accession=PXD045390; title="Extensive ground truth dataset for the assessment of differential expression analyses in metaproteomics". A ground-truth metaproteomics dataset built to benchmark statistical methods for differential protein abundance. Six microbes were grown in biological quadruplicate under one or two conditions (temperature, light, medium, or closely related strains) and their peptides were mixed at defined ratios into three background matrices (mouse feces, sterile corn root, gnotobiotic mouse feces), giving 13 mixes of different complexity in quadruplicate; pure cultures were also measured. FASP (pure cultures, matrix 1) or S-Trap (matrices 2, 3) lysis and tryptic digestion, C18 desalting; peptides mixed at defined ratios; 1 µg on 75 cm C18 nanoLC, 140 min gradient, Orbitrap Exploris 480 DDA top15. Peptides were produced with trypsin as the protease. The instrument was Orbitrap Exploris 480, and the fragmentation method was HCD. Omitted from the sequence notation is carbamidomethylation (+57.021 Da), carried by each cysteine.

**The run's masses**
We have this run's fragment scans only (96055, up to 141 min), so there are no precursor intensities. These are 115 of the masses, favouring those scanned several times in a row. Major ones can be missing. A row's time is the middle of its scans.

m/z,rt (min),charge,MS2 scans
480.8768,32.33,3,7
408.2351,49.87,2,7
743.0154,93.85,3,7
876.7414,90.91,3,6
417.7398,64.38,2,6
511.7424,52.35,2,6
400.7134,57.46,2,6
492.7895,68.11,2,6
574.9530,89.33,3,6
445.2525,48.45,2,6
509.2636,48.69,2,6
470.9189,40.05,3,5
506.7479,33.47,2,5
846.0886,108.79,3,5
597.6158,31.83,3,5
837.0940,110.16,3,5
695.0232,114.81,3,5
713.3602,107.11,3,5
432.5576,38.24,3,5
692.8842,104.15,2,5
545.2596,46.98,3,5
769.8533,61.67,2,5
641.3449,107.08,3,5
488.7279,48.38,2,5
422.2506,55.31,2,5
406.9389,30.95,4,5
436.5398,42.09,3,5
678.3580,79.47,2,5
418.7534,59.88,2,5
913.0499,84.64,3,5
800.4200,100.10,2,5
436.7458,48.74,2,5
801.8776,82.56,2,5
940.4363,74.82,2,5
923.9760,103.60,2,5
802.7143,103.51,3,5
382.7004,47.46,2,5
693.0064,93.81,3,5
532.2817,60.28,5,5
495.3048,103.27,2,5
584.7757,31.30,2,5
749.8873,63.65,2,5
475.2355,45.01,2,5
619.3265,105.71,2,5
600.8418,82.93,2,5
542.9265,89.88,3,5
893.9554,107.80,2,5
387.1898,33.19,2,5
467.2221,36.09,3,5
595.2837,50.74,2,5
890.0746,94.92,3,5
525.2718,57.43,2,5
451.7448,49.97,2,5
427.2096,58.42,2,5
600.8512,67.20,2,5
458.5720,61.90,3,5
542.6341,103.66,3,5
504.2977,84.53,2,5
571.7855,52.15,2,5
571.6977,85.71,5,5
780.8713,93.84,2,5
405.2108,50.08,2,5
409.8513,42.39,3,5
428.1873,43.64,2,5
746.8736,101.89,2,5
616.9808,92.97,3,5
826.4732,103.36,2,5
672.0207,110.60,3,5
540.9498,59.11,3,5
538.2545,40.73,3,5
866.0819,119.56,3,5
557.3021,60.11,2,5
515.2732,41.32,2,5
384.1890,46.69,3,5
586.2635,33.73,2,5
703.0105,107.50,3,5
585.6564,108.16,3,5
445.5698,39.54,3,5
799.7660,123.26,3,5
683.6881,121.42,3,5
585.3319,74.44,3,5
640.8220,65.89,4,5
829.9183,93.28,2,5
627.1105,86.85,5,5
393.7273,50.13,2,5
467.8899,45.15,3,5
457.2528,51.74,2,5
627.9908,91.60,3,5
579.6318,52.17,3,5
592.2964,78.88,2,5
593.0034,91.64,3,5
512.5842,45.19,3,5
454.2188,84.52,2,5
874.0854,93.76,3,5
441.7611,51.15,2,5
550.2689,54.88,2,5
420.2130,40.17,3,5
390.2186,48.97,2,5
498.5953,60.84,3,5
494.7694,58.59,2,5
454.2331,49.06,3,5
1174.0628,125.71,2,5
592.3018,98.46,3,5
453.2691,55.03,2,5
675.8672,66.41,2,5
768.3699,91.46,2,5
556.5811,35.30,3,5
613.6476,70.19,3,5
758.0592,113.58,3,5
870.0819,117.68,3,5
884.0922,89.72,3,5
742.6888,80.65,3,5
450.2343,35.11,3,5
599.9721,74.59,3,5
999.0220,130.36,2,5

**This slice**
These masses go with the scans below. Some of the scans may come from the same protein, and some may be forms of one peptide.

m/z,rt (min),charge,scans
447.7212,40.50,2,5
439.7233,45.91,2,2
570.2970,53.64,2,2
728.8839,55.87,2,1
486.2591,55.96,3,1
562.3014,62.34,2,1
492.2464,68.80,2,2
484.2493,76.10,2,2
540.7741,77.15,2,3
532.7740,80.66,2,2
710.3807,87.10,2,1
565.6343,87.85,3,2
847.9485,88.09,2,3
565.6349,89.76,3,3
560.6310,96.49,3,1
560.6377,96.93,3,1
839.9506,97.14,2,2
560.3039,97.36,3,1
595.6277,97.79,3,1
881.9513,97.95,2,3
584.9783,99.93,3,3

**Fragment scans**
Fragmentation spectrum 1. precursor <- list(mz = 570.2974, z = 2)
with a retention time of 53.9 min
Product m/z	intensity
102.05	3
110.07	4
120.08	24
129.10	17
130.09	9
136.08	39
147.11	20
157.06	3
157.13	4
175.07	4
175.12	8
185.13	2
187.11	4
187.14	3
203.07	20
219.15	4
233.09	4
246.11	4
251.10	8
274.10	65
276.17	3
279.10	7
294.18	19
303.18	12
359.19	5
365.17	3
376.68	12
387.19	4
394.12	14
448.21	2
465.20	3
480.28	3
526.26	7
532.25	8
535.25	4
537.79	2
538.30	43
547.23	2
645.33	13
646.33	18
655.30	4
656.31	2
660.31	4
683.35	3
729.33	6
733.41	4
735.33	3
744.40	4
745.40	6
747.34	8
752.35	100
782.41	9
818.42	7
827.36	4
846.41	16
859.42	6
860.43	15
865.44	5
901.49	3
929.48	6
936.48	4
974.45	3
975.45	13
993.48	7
Peaks accounted for: 147.11 y1, 294.18 y2, 480.28 y4, 547.23 b5, 660.31 b6, 747.34 b7, 846.41 b8, 993.48 b9, 129.10 y1-H2O, 130.09 y1-NH3, 276.17 y2-H2O, 683.35 b7-CH4SO, 729.33 b7-H2O, 365.17 b7-H2O++, 782.41 b8-CH4SO, 929.48 b9-CH4SO, 818.42 a8, 538.30 p-CH4SO++, 120.08 immonium F
Peptide candidates:
1. RM[Oxidation]DGAISVFK, 0.99
Probable co-eluting peptide: YDDVLNDQR [z=2] - 175.12 y1, 279.10 b2, 303.18 y2, 394.12 b3, 532.25 y4, 645.33 y5, 744.40 y6, 859.42 y7, 974.45 y8

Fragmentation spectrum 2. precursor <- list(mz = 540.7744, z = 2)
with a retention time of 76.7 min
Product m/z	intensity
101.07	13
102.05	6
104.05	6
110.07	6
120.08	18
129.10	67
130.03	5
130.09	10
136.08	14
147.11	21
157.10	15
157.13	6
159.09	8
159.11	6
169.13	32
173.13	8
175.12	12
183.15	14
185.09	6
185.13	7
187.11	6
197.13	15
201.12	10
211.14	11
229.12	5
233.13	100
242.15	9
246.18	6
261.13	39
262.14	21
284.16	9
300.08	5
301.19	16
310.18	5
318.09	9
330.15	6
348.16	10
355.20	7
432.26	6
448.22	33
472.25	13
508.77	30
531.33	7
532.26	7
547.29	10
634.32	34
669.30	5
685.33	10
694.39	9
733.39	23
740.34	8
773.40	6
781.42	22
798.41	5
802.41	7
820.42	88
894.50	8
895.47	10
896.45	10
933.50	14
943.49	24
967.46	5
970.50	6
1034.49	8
Peaks accounted for: 147.11 y1, 262.14 y2, 448.22 y3, 547.29 y4, 634.32 y5, 733.39 y6, 820.42 y7, 933.50 y8, 261.13 b2, 348.16 b3, 129.10 y1-H2O, 130.09 y1-NH3, 802.41 y7-H2O, 197.13 b2-CH4SO, 284.16 b3-CH4SO, 330.15 b3-H2O, 233.13 a2, 508.77 p-CH4SO++, 532.26 p-NH3++, 159.11 internal SV-CO, 173.13 internal LS-CO, 187.11 internal SV, 201.12 internal LS, 104.05 immonium M, 159.09 immonium W
Peptide candidates:
1. M[Oxidation]LSVSVWDK, 0.99

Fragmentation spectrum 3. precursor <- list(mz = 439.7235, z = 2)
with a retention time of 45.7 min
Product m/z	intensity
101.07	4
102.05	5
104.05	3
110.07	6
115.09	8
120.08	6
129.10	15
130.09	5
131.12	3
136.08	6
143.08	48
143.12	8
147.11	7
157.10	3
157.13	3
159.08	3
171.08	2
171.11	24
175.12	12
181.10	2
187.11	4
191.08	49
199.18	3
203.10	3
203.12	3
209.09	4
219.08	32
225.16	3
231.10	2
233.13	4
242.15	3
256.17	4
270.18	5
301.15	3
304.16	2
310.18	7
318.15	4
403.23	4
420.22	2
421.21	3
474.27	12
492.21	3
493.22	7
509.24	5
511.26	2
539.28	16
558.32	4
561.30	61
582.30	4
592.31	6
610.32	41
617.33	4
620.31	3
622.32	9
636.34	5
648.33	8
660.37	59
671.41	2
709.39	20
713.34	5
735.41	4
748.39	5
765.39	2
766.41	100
Peaks accounted for: 175.12 y1, 304.16 y2, 403.23 y3, 474.27 y4, 561.30 y5, 660.37 y6, 219.08 b2, 318.15 b3, 191.08 a2, 102.05 immonium E, 104.05 immonium M
Peptide candidates:
1. SMVSAVER, 0.99
Probable co-eluting peptide: IGVATQYK [z=2] - 147.11 y1, 171.11 b2, 270.18 b3, 310.18 y2, 539.28 y4, 610.32 y5, 709.39 y6, 766.41 y7

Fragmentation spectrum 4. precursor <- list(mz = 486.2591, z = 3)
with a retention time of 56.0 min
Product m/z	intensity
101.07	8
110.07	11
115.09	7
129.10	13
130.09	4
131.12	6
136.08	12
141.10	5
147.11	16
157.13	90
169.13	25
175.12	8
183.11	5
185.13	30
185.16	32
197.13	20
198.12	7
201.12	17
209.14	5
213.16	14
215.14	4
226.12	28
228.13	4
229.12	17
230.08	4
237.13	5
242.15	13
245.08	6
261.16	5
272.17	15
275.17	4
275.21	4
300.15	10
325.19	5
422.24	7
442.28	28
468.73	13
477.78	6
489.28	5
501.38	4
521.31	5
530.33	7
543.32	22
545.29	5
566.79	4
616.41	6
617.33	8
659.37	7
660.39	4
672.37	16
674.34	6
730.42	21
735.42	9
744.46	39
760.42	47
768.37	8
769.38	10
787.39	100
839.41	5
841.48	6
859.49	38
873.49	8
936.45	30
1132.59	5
Peaks accounted for: 147.11 y1, 768.37 y6, 839.41 y7, 936.45 y8, 468.73 y8++, 1132.59 y10, 566.79 y10++, 197.13 b2, 325.19 b3, 422.24 b4, 521.31 b5, 129.10 y1-H2O, 130.09 y1-NH3, 672.37 b7-NH3, 169.13 a2, 101.07 immonium Q, 110.07 immonium H, 136.08 immonium Y
Peptide candidates:
1. VPQPVPASSHFYK, 0.99

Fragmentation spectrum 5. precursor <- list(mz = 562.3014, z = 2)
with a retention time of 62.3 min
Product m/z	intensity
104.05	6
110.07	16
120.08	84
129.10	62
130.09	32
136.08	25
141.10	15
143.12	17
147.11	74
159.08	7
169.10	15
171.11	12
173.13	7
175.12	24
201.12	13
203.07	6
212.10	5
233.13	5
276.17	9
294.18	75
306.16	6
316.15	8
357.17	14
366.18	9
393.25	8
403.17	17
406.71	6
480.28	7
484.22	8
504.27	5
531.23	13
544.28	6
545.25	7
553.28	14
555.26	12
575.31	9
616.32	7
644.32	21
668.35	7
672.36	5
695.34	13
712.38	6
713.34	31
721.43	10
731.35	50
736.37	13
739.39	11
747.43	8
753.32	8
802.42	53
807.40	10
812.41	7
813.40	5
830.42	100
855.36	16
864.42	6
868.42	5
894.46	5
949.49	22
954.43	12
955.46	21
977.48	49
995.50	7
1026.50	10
Relative to scan 1, the neutral mass is about 15.99 Da lighter. Shared peaks include that scan's y1, y2 and y4. Moved by the same mass: that scan's b5 to 531.23, b6 to 644.32, b7 to 731.35, b8 to 830.42, b9 to 977.48.
Peaks accounted for: 147.11 y1, 294.18 y2, 393.25 y3, 480.28 y4, 721.43 y7, 403.17 b3, 531.23 b5, 644.32 b6, 731.35 b7, 366.18 b7++, 830.42 b8, 977.48 b9, 129.10 y1-H2O, 130.09 y1-NH3, 276.17 y2-H2O, 713.34 b7-H2O, 357.17 b7-H2O++, 812.41 b8-H2O, 406.71 b8-H2O++, 616.32 a6, 802.42 a8, 949.49 a9, 173.13 internal IS-CO, 201.12 internal IS, 104.05 immonium M, 120.08 immonium F
Peptide candidates:
1. RMDGAISVFK, 0.99

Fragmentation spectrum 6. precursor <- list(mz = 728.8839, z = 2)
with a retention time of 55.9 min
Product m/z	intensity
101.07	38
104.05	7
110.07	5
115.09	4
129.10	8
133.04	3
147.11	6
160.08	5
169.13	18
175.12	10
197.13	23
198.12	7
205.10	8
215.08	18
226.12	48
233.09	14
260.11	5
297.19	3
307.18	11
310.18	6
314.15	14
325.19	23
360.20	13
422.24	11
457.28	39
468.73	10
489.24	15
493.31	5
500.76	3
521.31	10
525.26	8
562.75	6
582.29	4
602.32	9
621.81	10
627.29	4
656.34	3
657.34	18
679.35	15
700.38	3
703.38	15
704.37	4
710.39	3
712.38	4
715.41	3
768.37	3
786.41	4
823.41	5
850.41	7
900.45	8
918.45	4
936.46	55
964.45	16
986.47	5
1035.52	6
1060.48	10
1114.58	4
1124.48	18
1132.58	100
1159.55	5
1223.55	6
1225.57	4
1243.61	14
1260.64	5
Same neutral mass as scan 4, in a different charge state and at about the same time. Recurring here: that scan's b3, b4, b5, y1, y6, y8, y8++ and y10.
Peaks accounted for: 147.11 y1, 310.18 y2, 768.37 y6, 936.46 y8, 468.73 y8++, 1035.52 y9, 1132.58 y10, 1260.64 y11, 679.35 y12++, 197.13 b2, 325.19 b3, 422.24 b4, 521.31 b5, 500.76 b10++, 129.10 y1-H2O, 918.45 y8-H2O, 1114.58 y10-H2O, 1243.61 y11-NH3, 621.81 y11-H2O++, 307.18 b3-H2O, 169.13 a2, 297.19 a3, 493.31 a5, 198.12 internal PQ-CO, 226.12 internal PQ, 627.29 internal PASSHF, 101.07 immonium Q, 110.07 immonium H
Peptide candidates:
1. VPQPVPASSHFYK, 0.99
Probable co-eluting peptide: MTVCNM[Oxidation]TIEGGAR [z=2] - 175.12 y1, 233.09 b2, 360.20 y4, 489.24 y5, 602.32 y6, 703.38 y7, 850.41 y8, 964.45 y9, 1124.48 y10, 1223.55 y11

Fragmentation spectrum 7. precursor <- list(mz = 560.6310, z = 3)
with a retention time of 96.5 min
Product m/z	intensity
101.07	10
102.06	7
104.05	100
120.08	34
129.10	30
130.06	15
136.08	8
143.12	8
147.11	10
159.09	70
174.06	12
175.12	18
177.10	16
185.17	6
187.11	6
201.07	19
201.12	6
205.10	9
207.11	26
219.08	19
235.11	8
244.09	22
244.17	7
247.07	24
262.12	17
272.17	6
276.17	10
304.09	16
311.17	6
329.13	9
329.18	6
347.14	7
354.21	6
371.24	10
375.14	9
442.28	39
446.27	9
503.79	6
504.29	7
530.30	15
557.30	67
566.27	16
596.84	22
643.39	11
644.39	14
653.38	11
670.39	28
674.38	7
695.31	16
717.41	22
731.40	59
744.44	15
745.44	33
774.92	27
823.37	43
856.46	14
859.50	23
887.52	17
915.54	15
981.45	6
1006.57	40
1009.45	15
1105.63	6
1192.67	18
Peaks accounted for: 175.12 y1, 446.27 y4, 674.38 y6, 731.40 y7, 859.50 y8, 1006.57 y9, 503.79 y9++, 1105.63 y10, 1192.67 y11, 596.84 y11++, 653.38 y12++, 717.41 y14++, 774.92 y15++, 247.07 b2, 304.09 b3, 375.14 b4, 329.18 y6-NH3++, 219.08 a2, 347.14 a4, 244.09 internal DGA, 104.05 immonium M, 120.08 immonium F
Peptide candidates:
1. MDGAISVFKGDIASLR, 0.99
Probable co-eluting peptide: RFFDEQWIDAPVR [z=3] - 371.24 y3, 442.28 y4, 557.30 y5, 566.27 b4, 670.39 y6, 695.31 b5, 823.37 b6, 856.46 y7, 1009.45 b7

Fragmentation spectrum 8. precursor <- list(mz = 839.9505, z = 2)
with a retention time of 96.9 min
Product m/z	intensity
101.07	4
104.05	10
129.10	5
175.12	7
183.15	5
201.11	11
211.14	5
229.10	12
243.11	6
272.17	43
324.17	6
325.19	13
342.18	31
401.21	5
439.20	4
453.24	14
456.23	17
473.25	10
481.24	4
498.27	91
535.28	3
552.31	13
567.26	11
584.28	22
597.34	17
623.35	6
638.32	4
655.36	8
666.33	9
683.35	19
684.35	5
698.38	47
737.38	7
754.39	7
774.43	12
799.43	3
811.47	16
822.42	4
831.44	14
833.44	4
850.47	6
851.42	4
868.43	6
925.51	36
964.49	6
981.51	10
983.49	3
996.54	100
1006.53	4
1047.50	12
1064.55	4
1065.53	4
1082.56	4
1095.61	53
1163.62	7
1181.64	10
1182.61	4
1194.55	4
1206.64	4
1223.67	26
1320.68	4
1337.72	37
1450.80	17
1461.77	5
Peaks accounted for: 175.12 y1, 272.17 y2, 401.21 y3, 498.27 y4, 597.34 y5, 698.38 y6, 811.47 y7, 925.51 y8, 996.54 y9, 1095.61 y10, 1223.67 y11, 1337.72 y12, 1450.80 y13, 774.43 y14++, 229.10 b2, 342.18 b3, 456.23 b4, 584.28 b5, 683.35 b6, 754.39 b7, 868.43 b8, 981.51 b9, 1082.56 b10, 1181.64 b11, 481.24 y4-NH3, 1206.64 y11-NH3, 1320.68 y12-NH3, 324.17 b3-H2O, 439.20 b4-NH3, 567.26 b5-NH3, 666.33 b6-NH3, 964.49 b9-NH3, 1064.55 b10-H2O, 1065.53 b10-NH3, 1163.62 b11-H2O, 201.11 a2, 655.36 a6, 831.44 p-NH3++, 183.15 internal PL-CO, 211.14 internal PL, 243.11 internal NQ, 325.19 internal PLN, 453.24 internal PLNQ, 552.31 internal PLNQV, 623.35 internal PLNQVA, 101.07 immonium Q, 104.05 immonium M
Peptide candidates:
1. MPLNQVANITVPEPR, 0.99

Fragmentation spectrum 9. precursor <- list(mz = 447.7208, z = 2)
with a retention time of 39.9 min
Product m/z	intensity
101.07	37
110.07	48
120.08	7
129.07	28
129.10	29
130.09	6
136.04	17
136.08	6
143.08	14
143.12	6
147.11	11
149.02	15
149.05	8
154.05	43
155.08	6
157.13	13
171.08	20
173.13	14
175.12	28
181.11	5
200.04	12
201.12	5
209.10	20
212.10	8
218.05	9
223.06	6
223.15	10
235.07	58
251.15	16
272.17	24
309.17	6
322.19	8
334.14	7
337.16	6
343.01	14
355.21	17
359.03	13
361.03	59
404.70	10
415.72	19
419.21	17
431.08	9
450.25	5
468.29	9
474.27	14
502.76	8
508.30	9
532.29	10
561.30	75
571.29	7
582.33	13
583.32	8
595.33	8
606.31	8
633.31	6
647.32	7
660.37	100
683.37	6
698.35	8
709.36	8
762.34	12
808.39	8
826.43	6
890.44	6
Compared with scan 3, the neutral mass is about 15.99 Da heavier. Shared peaks include scan 3's y1, y4, y5 and y6. Shifted by that mass: scan 3's b2 to 235.07, b3 to 334.14.
Peaks accounted for: 175.12 y1, 474.27 y4, 561.30 y5, 660.37 y6, 235.07 b2, 334.14 b3, 171.08 b2-CH4SO, 415.72 p-CH4SO++
Peptide candidates:
1. SM[Oxidation]VSAVER, 0.99
Probable co-eluting peptide: GAAHLKDDIM[Oxidation]PR [z=3] - 129.07 b2, 272.17 y2, 337.16 b4, 419.21 y3, 450.25 b5, 532.29 y4, 647.32 y5, 762.34 y6, 808.39 b8, 890.44 y7

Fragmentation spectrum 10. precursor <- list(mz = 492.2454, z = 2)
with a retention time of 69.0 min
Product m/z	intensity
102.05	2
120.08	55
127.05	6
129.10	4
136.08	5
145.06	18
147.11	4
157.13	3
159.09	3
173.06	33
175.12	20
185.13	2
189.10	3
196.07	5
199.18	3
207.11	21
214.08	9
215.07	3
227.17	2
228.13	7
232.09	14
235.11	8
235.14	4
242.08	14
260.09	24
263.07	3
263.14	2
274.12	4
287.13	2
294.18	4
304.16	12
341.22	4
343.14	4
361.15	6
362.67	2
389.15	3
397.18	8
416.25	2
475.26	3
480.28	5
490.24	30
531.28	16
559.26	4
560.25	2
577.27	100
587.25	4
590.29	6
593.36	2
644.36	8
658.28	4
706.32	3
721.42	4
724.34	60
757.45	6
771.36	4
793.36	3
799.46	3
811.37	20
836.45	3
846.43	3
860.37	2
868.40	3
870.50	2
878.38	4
Against scan 1, the neutral mass is about 156.10 Da lighter. Shared peaks include that scan's y1, y2 and y4.
Peaks accounted for: 147.11 y1, 294.18 y2, 480.28 y4, 593.36 y5, 721.42 y7, 836.45 y8, 263.07 b2, 129.10 y1-H2O, 120.08 immonium F
Peptide candidates:
1. M[Oxidation]DGAISVFK, 0.90
Probable co-eluting peptide: DGSFSWER [z=2] - 173.06 b2, 175.12 y1, 260.09 b3, 304.16 y2, 490.24 y3, 577.27 y4, 724.34 y5, 811.37 y6, 868.40 y7

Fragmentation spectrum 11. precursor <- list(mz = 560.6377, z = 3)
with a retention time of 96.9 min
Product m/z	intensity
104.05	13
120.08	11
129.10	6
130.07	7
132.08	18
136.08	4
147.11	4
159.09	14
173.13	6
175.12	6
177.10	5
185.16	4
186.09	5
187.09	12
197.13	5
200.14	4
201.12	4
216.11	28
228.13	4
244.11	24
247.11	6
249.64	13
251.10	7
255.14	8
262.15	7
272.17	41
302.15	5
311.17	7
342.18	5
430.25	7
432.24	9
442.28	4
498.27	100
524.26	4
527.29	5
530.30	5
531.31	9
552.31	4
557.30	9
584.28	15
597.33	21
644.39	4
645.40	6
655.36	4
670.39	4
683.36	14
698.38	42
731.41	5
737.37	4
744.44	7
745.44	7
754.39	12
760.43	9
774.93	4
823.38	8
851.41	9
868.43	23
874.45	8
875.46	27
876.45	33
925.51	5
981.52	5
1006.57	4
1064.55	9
Peaks accounted for: 175.12 y1, 272.17 y2, 498.27 y4, 249.64 y4++, 597.33 y5, 698.38 y6, 925.51 y8, 584.28 b5, 683.36 b6, 754.39 b7, 868.43 b8, 981.52 b9, 255.14 y2-NH3, 851.41 b8-NH3, 1064.55 b10-H2O, 655.36 a6, 173.13 internal TV-CO, 186.09 internal AN, 197.13 internal VP, 200.14 internal LN-CO, 201.12 internal TV, 228.13 internal LN, 342.18 internal NQV, 552.31 internal PLNQV, 104.05 immonium M
Peptide candidates:
1. MPLNQVANITVPEPR picked at isotope +1, 0.90
Probable co-eluting peptide: GWDDIVGIDK [z=2] - 147.11 y1, 244.11 b2, 432.24 y4, 531.31 y5, 644.39 y6, 874.45 y8

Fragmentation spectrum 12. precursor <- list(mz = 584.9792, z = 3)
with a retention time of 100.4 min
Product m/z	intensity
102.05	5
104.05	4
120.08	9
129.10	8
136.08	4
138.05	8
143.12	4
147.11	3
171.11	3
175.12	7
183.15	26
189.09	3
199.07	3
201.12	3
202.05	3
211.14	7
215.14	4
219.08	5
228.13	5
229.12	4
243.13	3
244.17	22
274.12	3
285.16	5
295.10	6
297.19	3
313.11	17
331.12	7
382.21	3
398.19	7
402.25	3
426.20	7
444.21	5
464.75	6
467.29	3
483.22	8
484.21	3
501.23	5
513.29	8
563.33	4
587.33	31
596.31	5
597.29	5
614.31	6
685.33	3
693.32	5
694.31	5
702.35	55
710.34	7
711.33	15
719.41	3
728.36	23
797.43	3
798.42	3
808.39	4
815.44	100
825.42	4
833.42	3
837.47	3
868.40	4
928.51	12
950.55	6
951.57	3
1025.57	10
Peaks accounted for: 175.12 y1, 402.25 y3, 587.33 y5, 702.35 y6, 815.44 y7, 928.51 y8, 1025.57 y9, 513.29 y9++, 331.12 b3, 444.21 b4, 501.23 b5, 614.31 b6, 728.36 b7, 685.33 y6-NH3, 797.43 y7-H2O, 199.07 b2-H2O, 313.11 b3-H2O, 426.20 b4-H2O, 483.22 b5-H2O, 596.31 b6-H2O, 597.29 b6-NH3, 710.34 b7-H2O, 711.33 b7-NH3, 808.39 b8-NH3, 102.05 a1, 189.09 a2, 143.12 internal LG-CO, 171.11 internal LG, 183.15 internal PI-CO, 201.12 internal ID-CO, 211.14 internal PI, 228.13 internal NL, 229.12 internal ID, 285.16 internal NLG, 382.21 internal GLNP
Peptide candidates:
1. ESNLGLNPIIDGQNLR, 0.99

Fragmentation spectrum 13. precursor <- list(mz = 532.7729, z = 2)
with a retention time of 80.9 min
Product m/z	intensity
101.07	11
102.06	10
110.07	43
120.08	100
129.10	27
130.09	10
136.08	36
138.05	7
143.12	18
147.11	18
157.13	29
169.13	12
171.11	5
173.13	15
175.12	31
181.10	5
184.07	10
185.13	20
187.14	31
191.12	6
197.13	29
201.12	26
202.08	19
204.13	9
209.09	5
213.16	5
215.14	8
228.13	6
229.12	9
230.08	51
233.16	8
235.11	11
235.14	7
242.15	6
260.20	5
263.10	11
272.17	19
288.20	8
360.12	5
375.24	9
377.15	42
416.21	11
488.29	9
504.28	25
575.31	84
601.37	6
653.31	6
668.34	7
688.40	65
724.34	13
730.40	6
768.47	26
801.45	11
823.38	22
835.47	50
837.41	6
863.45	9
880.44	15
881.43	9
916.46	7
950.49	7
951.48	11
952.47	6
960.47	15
Peaks accounted for: 175.12 y1, 375.24 y3, 504.28 y4, 575.31 y5, 688.40 y6, 835.47 y7, 950.49 y8, 230.08 b2, 377.15 b3, 360.12 b3-NH3, 202.08 a2, 157.13 internal LA-CO, 173.13 internal VT-CO, 185.13 internal LA, 201.12 internal VT, 229.12 internal EV, 235.11 internal DF-CO, 263.10 internal DF, 102.06 immonium E, 120.08 immonium F
Peptide candidates:
1. NDFLAEVTR, 0.99

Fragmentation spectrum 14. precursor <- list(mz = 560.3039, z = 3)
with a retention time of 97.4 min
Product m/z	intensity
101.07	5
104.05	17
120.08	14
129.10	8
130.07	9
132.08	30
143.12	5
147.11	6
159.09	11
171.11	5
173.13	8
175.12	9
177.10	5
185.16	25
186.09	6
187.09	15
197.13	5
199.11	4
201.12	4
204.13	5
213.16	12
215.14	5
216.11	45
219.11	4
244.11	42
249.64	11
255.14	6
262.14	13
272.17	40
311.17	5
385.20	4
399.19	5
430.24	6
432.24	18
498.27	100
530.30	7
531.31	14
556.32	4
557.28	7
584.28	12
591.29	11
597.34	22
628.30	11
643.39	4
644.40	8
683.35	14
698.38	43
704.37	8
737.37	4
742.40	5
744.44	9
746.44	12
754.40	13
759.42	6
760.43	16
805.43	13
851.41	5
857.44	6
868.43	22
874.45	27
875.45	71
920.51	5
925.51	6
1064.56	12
Same neutral mass as scan 8, in a different charge state and at about the same time. The peaks in common include scan 8's b7, b8, y1, y2, y4, y5, y6 and y8.
Peaks accounted for: 175.12 y1, 272.17 y2, 498.27 y4, 249.64 y4++, 597.34 y5, 698.38 y6, 925.51 y8, 584.28 b5, 683.35 b6, 754.40 b7, 868.43 b8, 255.14 y2-NH3, 737.37 b7-NH3, 851.41 b8-NH3, 1064.56 b10-H2O, 101.07 immonium Q, 104.05 immonium M
Peptide candidates:
1. MPLNQVANITVPEPR, 0.99
Probable co-eluting peptide: GWDDIVGIDK [z=2] - 147.11 y1, 244.11 b2, 432.24 y4, 531.31 y5, 644.40 y6, 874.45 y8

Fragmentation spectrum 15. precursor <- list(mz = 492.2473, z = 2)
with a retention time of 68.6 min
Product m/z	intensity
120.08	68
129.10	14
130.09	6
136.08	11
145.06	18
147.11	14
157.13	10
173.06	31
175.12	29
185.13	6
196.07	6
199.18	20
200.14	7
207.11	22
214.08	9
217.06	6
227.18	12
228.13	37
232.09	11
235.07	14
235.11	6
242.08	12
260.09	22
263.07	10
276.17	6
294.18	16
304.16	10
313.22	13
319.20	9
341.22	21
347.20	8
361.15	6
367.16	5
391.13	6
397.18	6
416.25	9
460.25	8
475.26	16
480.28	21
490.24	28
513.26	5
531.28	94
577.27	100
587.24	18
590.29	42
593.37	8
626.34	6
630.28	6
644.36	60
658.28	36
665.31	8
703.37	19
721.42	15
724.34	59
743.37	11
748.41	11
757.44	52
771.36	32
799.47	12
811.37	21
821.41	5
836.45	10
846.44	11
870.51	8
Same precursor as scan 10 and at about the same time. Shared peaks include scan 10's b2, y1, y2, y4, y5, y7 and y8.
Peaks accounted for: 147.11 y1, 294.18 y2, 480.28 y4, 593.37 y5, 721.42 y7, 836.45 y8, 263.07 b2, 391.13 b4, 129.10 y1-H2O, 130.09 y1-NH3, 235.07 a2, 460.25 p-CH4SO++, 120.08 immonium F
Peptide candidates:
1. M[Oxidation]DGAISVFK, 0.99
Probable co-eluting peptide: DRDAEALIDQATR [z=3] - 175.12 y1, 276.17 y2, 347.20 y3, 475.26 y4, 587.24 b5, 590.29 y5, 658.28 b6, 703.37 y6, 771.36 b7

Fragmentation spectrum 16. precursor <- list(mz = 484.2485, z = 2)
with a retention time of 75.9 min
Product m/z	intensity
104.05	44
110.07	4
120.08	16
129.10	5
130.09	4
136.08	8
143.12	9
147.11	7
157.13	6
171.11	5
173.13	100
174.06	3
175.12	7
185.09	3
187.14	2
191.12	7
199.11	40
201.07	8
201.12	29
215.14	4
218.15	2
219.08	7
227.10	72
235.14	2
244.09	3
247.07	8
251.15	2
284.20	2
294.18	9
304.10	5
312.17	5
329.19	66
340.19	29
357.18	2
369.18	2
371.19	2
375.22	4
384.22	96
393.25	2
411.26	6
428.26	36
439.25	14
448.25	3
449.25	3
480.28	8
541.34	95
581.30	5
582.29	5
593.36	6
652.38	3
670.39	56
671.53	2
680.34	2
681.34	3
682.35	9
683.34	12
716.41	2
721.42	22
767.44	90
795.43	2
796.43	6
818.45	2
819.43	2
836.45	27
Relative to scan 10, this peptide measures about 15.99 Da lighter. Recurring here: that scan's y1, y2, y4, y5, y7 and y8. Shifted by that mass: scan 10's b2 to 247.07.
Peaks accounted for: 147.11 y1, 294.18 y2, 393.25 y3, 480.28 y4, 593.36 y5, 721.42 y7, 836.45 y8, 247.07 b2, 304.10 b3, 129.10 y1-H2O, 130.09 y1-NH3, 818.45 y8-H2O, 819.43 y8-NH3, 219.08 a2, 104.05 immonium M, 120.08 immonium F
Peptide candidates:
1. MDGAISVFK, 0.99
Probable co-eluting peptide: SLPELVPGR [z=2] - 175.12 y1, 201.12 b2, 329.19 y3, 428.26 y4, 541.34 y5, 670.39 y6, 767.44 y7

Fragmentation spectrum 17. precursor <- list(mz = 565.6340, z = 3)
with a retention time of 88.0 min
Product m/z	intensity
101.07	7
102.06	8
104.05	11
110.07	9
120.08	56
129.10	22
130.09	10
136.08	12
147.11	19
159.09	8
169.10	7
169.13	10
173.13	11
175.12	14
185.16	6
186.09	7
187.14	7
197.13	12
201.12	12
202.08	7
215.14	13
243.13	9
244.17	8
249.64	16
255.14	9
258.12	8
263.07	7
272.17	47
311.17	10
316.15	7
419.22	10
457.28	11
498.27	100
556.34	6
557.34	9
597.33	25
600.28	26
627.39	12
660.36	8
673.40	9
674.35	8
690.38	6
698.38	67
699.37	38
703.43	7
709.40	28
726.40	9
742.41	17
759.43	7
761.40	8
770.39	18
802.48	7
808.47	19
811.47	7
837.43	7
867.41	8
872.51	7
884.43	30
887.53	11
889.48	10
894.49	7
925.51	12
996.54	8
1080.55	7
Relative to scan 14, the neutral mass is about 15.99 Da heavier. Recurring here: that scan's y1, y2, y4, y4++, y5, y6 and y8. Moved by the same mass: that scan's b5 to 600.28, b7 to 770.39, b8 to 884.43.
Peaks accounted for: 175.12 y1, 272.17 y2, 498.27 y4, 249.64 y4++, 597.33 y5, 698.38 y6, 811.47 y7, 925.51 y8, 600.28 b5, 770.39 b7, 884.43 b8, 255.14 y2-NH3, 1080.55 b10-H2O, 169.13 internal VP-CO, 173.13 internal TV-CO, 186.09 internal AN, 187.14 internal IT-CO, 197.13 internal VP, 201.12 internal TV, 215.14 internal IT, 101.07 immonium Q, 102.06 immonium E, 104.05 immonium M
Peptide candidates:
1. M[Oxidation]PLNQVANITVPEPR, 0.99
Probable co-eluting peptide: VGRPVAEVFDAVVNPK [z=3] - 147.11 y1, 244.17 y2, 457.28 y4, 709.40 b7, 742.41 y7, 808.47 b8, 889.48 y8

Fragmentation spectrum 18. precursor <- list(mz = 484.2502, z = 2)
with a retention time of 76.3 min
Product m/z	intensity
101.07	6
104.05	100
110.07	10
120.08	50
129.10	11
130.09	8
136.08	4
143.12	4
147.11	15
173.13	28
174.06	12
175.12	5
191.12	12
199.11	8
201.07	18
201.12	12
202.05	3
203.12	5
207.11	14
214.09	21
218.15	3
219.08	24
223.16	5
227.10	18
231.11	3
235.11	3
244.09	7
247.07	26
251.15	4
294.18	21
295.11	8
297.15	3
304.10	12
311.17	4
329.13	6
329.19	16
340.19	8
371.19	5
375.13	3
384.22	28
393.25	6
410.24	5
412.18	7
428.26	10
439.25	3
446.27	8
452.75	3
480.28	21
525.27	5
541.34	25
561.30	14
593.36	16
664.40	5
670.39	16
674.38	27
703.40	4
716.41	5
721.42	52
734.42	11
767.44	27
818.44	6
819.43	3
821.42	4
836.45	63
Same precursor as scan 16 and at about the same time. The peaks in common include that scan's b3, y1, y2, y3, y4, y5, y7 and y8.
Peaks accounted for: 147.11 y1, 294.18 y2, 393.25 y3, 480.28 y4, 593.36 y5, 664.40 y6, 721.42 y7, 836.45 y8, 247.07 b2, 304.10 b3, 375.13 b4, 129.10 y1-H2O, 130.09 y1-NH3, 818.44 y8-H2O, 219.08 a2, 244.09 internal DGA, 104.05 immonium M, 120.08 immonium F
Peptide candidates:
1. MDGAISVFK, 0.99
Probable co-eluting peptide: SLPELVPGR [z=2] - 175.12 y1, 201.12 b2, 329.19 y3, 428.26 y4, 541.34 y5, 670.39 y6, 767.44 y7

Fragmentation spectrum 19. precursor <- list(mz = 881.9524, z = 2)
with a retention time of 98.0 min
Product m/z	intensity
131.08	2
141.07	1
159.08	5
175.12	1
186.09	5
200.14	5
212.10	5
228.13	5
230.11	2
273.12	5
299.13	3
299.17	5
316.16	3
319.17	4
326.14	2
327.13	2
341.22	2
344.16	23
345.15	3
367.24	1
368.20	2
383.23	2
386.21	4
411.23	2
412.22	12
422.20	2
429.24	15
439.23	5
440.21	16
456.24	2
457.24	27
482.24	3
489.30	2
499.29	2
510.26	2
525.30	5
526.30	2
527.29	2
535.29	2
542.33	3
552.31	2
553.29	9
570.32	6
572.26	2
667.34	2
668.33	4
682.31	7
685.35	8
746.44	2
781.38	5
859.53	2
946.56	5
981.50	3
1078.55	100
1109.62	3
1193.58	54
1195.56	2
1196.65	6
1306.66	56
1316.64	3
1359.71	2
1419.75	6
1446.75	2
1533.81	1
Peaks accounted for: 175.12 y1, 319.17 y3, 482.24 y4, 682.31 y6, 781.38 y7, 981.50 y9, 1078.55 y10, 1193.58 y11, 1306.66 y12, 1419.75 y13, 159.08 b2, 230.11 b3, 344.16 b4, 457.24 b5, 570.32 b6, 685.35 b7, 141.07 b2-H2O, 212.10 b3-H2O, 326.14 b4-H2O, 327.13 b4-NH3, 439.23 b5-H2O, 440.21 b5-NH3, 552.31 b6-H2O, 667.34 b7-H2O, 668.33 b7-NH3, 131.08 a2, 316.16 a4, 429.24 a5, 542.33 a6, 186.09 internal AN, 200.14 internal NI-CO, 228.13 internal NI, 273.12 internal SAN, 299.17 internal ANI, 456.24 internal NILD
Peptide candidates:
1. ASANILDPVTVEAYGSR, 0.99
Probable co-eluting peptide: GTGTSYSYSLSGISAALK [z=2] - 489.30 y5, 746.44 y8, 946.56 y10, 1109.62 y11, 1196.65 y12, 1359.71 y13, 1446.75 y14

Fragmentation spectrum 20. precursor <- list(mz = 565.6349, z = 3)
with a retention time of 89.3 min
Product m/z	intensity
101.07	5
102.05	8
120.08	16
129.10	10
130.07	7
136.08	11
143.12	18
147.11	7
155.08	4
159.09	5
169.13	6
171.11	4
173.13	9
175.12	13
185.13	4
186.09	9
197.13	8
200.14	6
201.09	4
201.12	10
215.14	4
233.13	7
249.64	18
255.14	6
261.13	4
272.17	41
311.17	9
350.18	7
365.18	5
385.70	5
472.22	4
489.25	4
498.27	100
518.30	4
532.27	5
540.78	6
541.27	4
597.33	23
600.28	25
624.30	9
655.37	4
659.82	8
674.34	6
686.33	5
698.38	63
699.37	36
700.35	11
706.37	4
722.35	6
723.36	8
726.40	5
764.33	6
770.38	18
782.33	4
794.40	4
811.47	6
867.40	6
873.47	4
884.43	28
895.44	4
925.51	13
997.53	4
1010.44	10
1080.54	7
The same precursor as scan 17. Shared peaks include that scan's y1, y2, y4, y4++, y5, y6, y7 and y8.
Peaks accounted for: 175.12 y1, 272.17 y2, 498.27 y4, 249.64 y4++, 597.33 y5, 698.38 y6, 811.47 y7, 925.51 y8, 472.22 b4, 600.28 b5, 770.38 b7, 884.43 b8, 255.14 y2-NH3, 867.40 b8-NH3, 1080.54 b10-H2O, 143.12 internal VA-CO, 169.13 internal VP-CO, 171.11 internal VA, 173.13 internal TV-CO, 186.09 internal AN, 197.13 internal VP, 201.12 internal TV, 215.14 internal IT, 101.07 immonium Q, 102.05 immonium E
Peptide candidates:
1. M[Oxidation]PLNQVANITVPEPR, 0.99
Probable co-eluting peptide: EVHEETGLDLAESVAGEGMFATHNKR [z=5] - 726.40 y6, 782.33 b7, 873.47 y7, 1010.44 b9

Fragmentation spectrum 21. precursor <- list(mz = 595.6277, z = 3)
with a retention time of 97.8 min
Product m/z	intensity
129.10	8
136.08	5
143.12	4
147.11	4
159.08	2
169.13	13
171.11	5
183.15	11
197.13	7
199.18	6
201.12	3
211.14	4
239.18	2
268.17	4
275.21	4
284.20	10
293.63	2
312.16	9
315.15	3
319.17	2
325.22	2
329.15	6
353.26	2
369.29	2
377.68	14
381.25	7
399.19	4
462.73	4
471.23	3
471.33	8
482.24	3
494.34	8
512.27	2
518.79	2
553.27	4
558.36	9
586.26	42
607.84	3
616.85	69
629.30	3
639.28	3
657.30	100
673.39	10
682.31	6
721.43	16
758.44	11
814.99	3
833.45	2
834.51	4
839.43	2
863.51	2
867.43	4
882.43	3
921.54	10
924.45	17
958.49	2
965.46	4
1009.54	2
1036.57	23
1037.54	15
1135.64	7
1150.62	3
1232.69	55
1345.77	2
Peaks accounted for: 319.17 y3, 482.24 y4, 553.27 y5, 682.31 y6, 882.43 y8, 159.08 b2, 136.08 immonium Y
Peptide candidates:
1. ASANILDPVTVEAYGSR + a sodium ion in place of a proton (+21.982 Da) (site open), 0.40

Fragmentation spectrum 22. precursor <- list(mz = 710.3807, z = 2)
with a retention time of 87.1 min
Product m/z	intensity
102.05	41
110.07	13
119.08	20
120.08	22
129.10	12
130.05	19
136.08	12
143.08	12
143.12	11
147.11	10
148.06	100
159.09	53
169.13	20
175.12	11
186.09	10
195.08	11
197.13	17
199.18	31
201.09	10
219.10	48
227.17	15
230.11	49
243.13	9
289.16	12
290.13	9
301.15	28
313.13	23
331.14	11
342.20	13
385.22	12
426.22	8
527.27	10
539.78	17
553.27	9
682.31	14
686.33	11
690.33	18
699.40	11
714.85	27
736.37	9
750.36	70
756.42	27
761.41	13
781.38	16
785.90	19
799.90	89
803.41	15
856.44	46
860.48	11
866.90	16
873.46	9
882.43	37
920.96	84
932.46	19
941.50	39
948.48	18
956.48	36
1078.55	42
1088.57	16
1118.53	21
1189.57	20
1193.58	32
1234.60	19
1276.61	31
Against scan 19, the neutral mass is about 343.14 Da lighter. The peaks in common include scan 19's y1, y6, y7, y10 and y11. Moved by the same mass: that scan's b6 to 227.17 (b2 here), b7 to 342.20 (b3 here).
Peaks accounted for: 175.12 y1, 553.27 y5, 682.31 y6, 781.38 y7, 882.43 y8, 1078.55 y10, 539.78 y10++, 1193.58 y11, 227.17 b2, 342.20 b3, 199.18 a2, 102.05 immonium E, 136.08 immonium Y
Peptide candidates:
1. ILDPVTVEAYGSR, 0.99

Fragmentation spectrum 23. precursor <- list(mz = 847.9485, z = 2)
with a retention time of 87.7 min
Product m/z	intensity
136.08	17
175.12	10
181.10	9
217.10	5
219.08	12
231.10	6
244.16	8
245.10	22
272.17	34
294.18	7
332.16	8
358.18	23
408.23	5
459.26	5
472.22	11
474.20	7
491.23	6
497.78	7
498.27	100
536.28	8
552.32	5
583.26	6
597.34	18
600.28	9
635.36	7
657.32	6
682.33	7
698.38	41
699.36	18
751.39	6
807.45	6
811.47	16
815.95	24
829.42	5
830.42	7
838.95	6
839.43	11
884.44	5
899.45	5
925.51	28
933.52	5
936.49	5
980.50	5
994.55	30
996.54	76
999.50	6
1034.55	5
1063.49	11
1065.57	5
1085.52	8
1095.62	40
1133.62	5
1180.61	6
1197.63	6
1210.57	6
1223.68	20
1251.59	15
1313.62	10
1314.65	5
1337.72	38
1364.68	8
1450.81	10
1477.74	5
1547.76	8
Same neutral mass as scan 20, in a different charge state, but 2 min earlier. Recurring here: that scan's b5, y1, y2, y4, y5, y6, y7 and y8.
Peaks accounted for: 175.12 y1, 272.17 y2, 498.27 y4, 597.34 y5, 698.38 y6, 811.47 y7, 925.51 y8, 996.54 y9, 1095.62 y10, 1223.68 y11, 1337.72 y12, 1450.81 y13, 245.10 b2, 358.18 b3, 472.22 b4, 600.28 b5, 1197.63 b11, 181.10 b2-CH4SO, 294.18 b3-CH4SO, 408.23 b4-CH4SO, 536.28 b5-CH4SO, 583.26 b5-NH3, 1180.61 b11-NH3, 217.10 a2, 815.95 p-CH4SO++, 838.95 p-H2O++, 839.43 p-NH3++
Peptide candidates:
1. M[Oxidation]PLNQVANITVPEPR, 0.99

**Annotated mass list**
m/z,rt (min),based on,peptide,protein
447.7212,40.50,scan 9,SM[Oxidation]VSAVER,frr
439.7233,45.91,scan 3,SMVSAVER,frr
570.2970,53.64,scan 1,RM[Oxidation]DGAISVFK,frr
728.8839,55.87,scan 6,VPQPVPASSHFYK,Uncharacterized protein (Q1M9M7)
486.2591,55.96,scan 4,VPQPVPASSHFYK,Uncharacterized protein (Q1M9M7)
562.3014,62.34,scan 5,RMDGAISVFK,frr
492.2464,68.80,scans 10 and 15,M[Oxidation]DGAISVFK,frr
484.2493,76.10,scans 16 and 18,MDGAISVFK,frr
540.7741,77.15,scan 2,M[Oxidation]LSVSVWDK,frr
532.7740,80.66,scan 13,NDFLAEVTR,Uncharacterized protein (Q1M9M7)
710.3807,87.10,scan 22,ILDPVTVEAYGSR,frr
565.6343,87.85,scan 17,M[Oxidation]PLNQVANITVPEPR,frr
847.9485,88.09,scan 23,M[Oxidation]PLNQVANITVPEPR,frr
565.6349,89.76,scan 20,M[Oxidation]PLNQVANITVPEPR,frr
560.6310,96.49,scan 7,MDGAISVFKGDIASLR,frr
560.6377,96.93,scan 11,MPLNQVANITVPEPR picked at isotope +1,frr
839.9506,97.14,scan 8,MPLNQVANITVPEPR,frr
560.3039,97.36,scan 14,MPLNQVANITVPEPR,frr
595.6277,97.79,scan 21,ASANILDPVTVEAYGSR + a sodium ion in place of a proton (+21.982 Da) (site open) (only a guess),"frr, if the peptide is right"
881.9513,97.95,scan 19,ASANILDPVTVEAYGSR,frr
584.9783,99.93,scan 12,ESNLGLNPIIDGQNLR,frr

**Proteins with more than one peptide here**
- Scans 1, 2, 3, 5, 7, 8, 9, 10, 11, 12, 14, 15, 16, 17, 18, 19, 20, 22 and 23: 9 peptides of Ribosome-recycling factor (frr, Q1MH51, Rhizobium johnstonii). These scans cover residues 13-29, 33-81 and 85-100 of its 186 residues. Scan 21 may belong here too.
- Scans 4, 6 and 13: 2 peptides of Uncharacterized protein (pRL70166, Q1M9M7, Rhizobium johnstonii). These scans cover residues 26-38 and 82-90 of its 94 residues.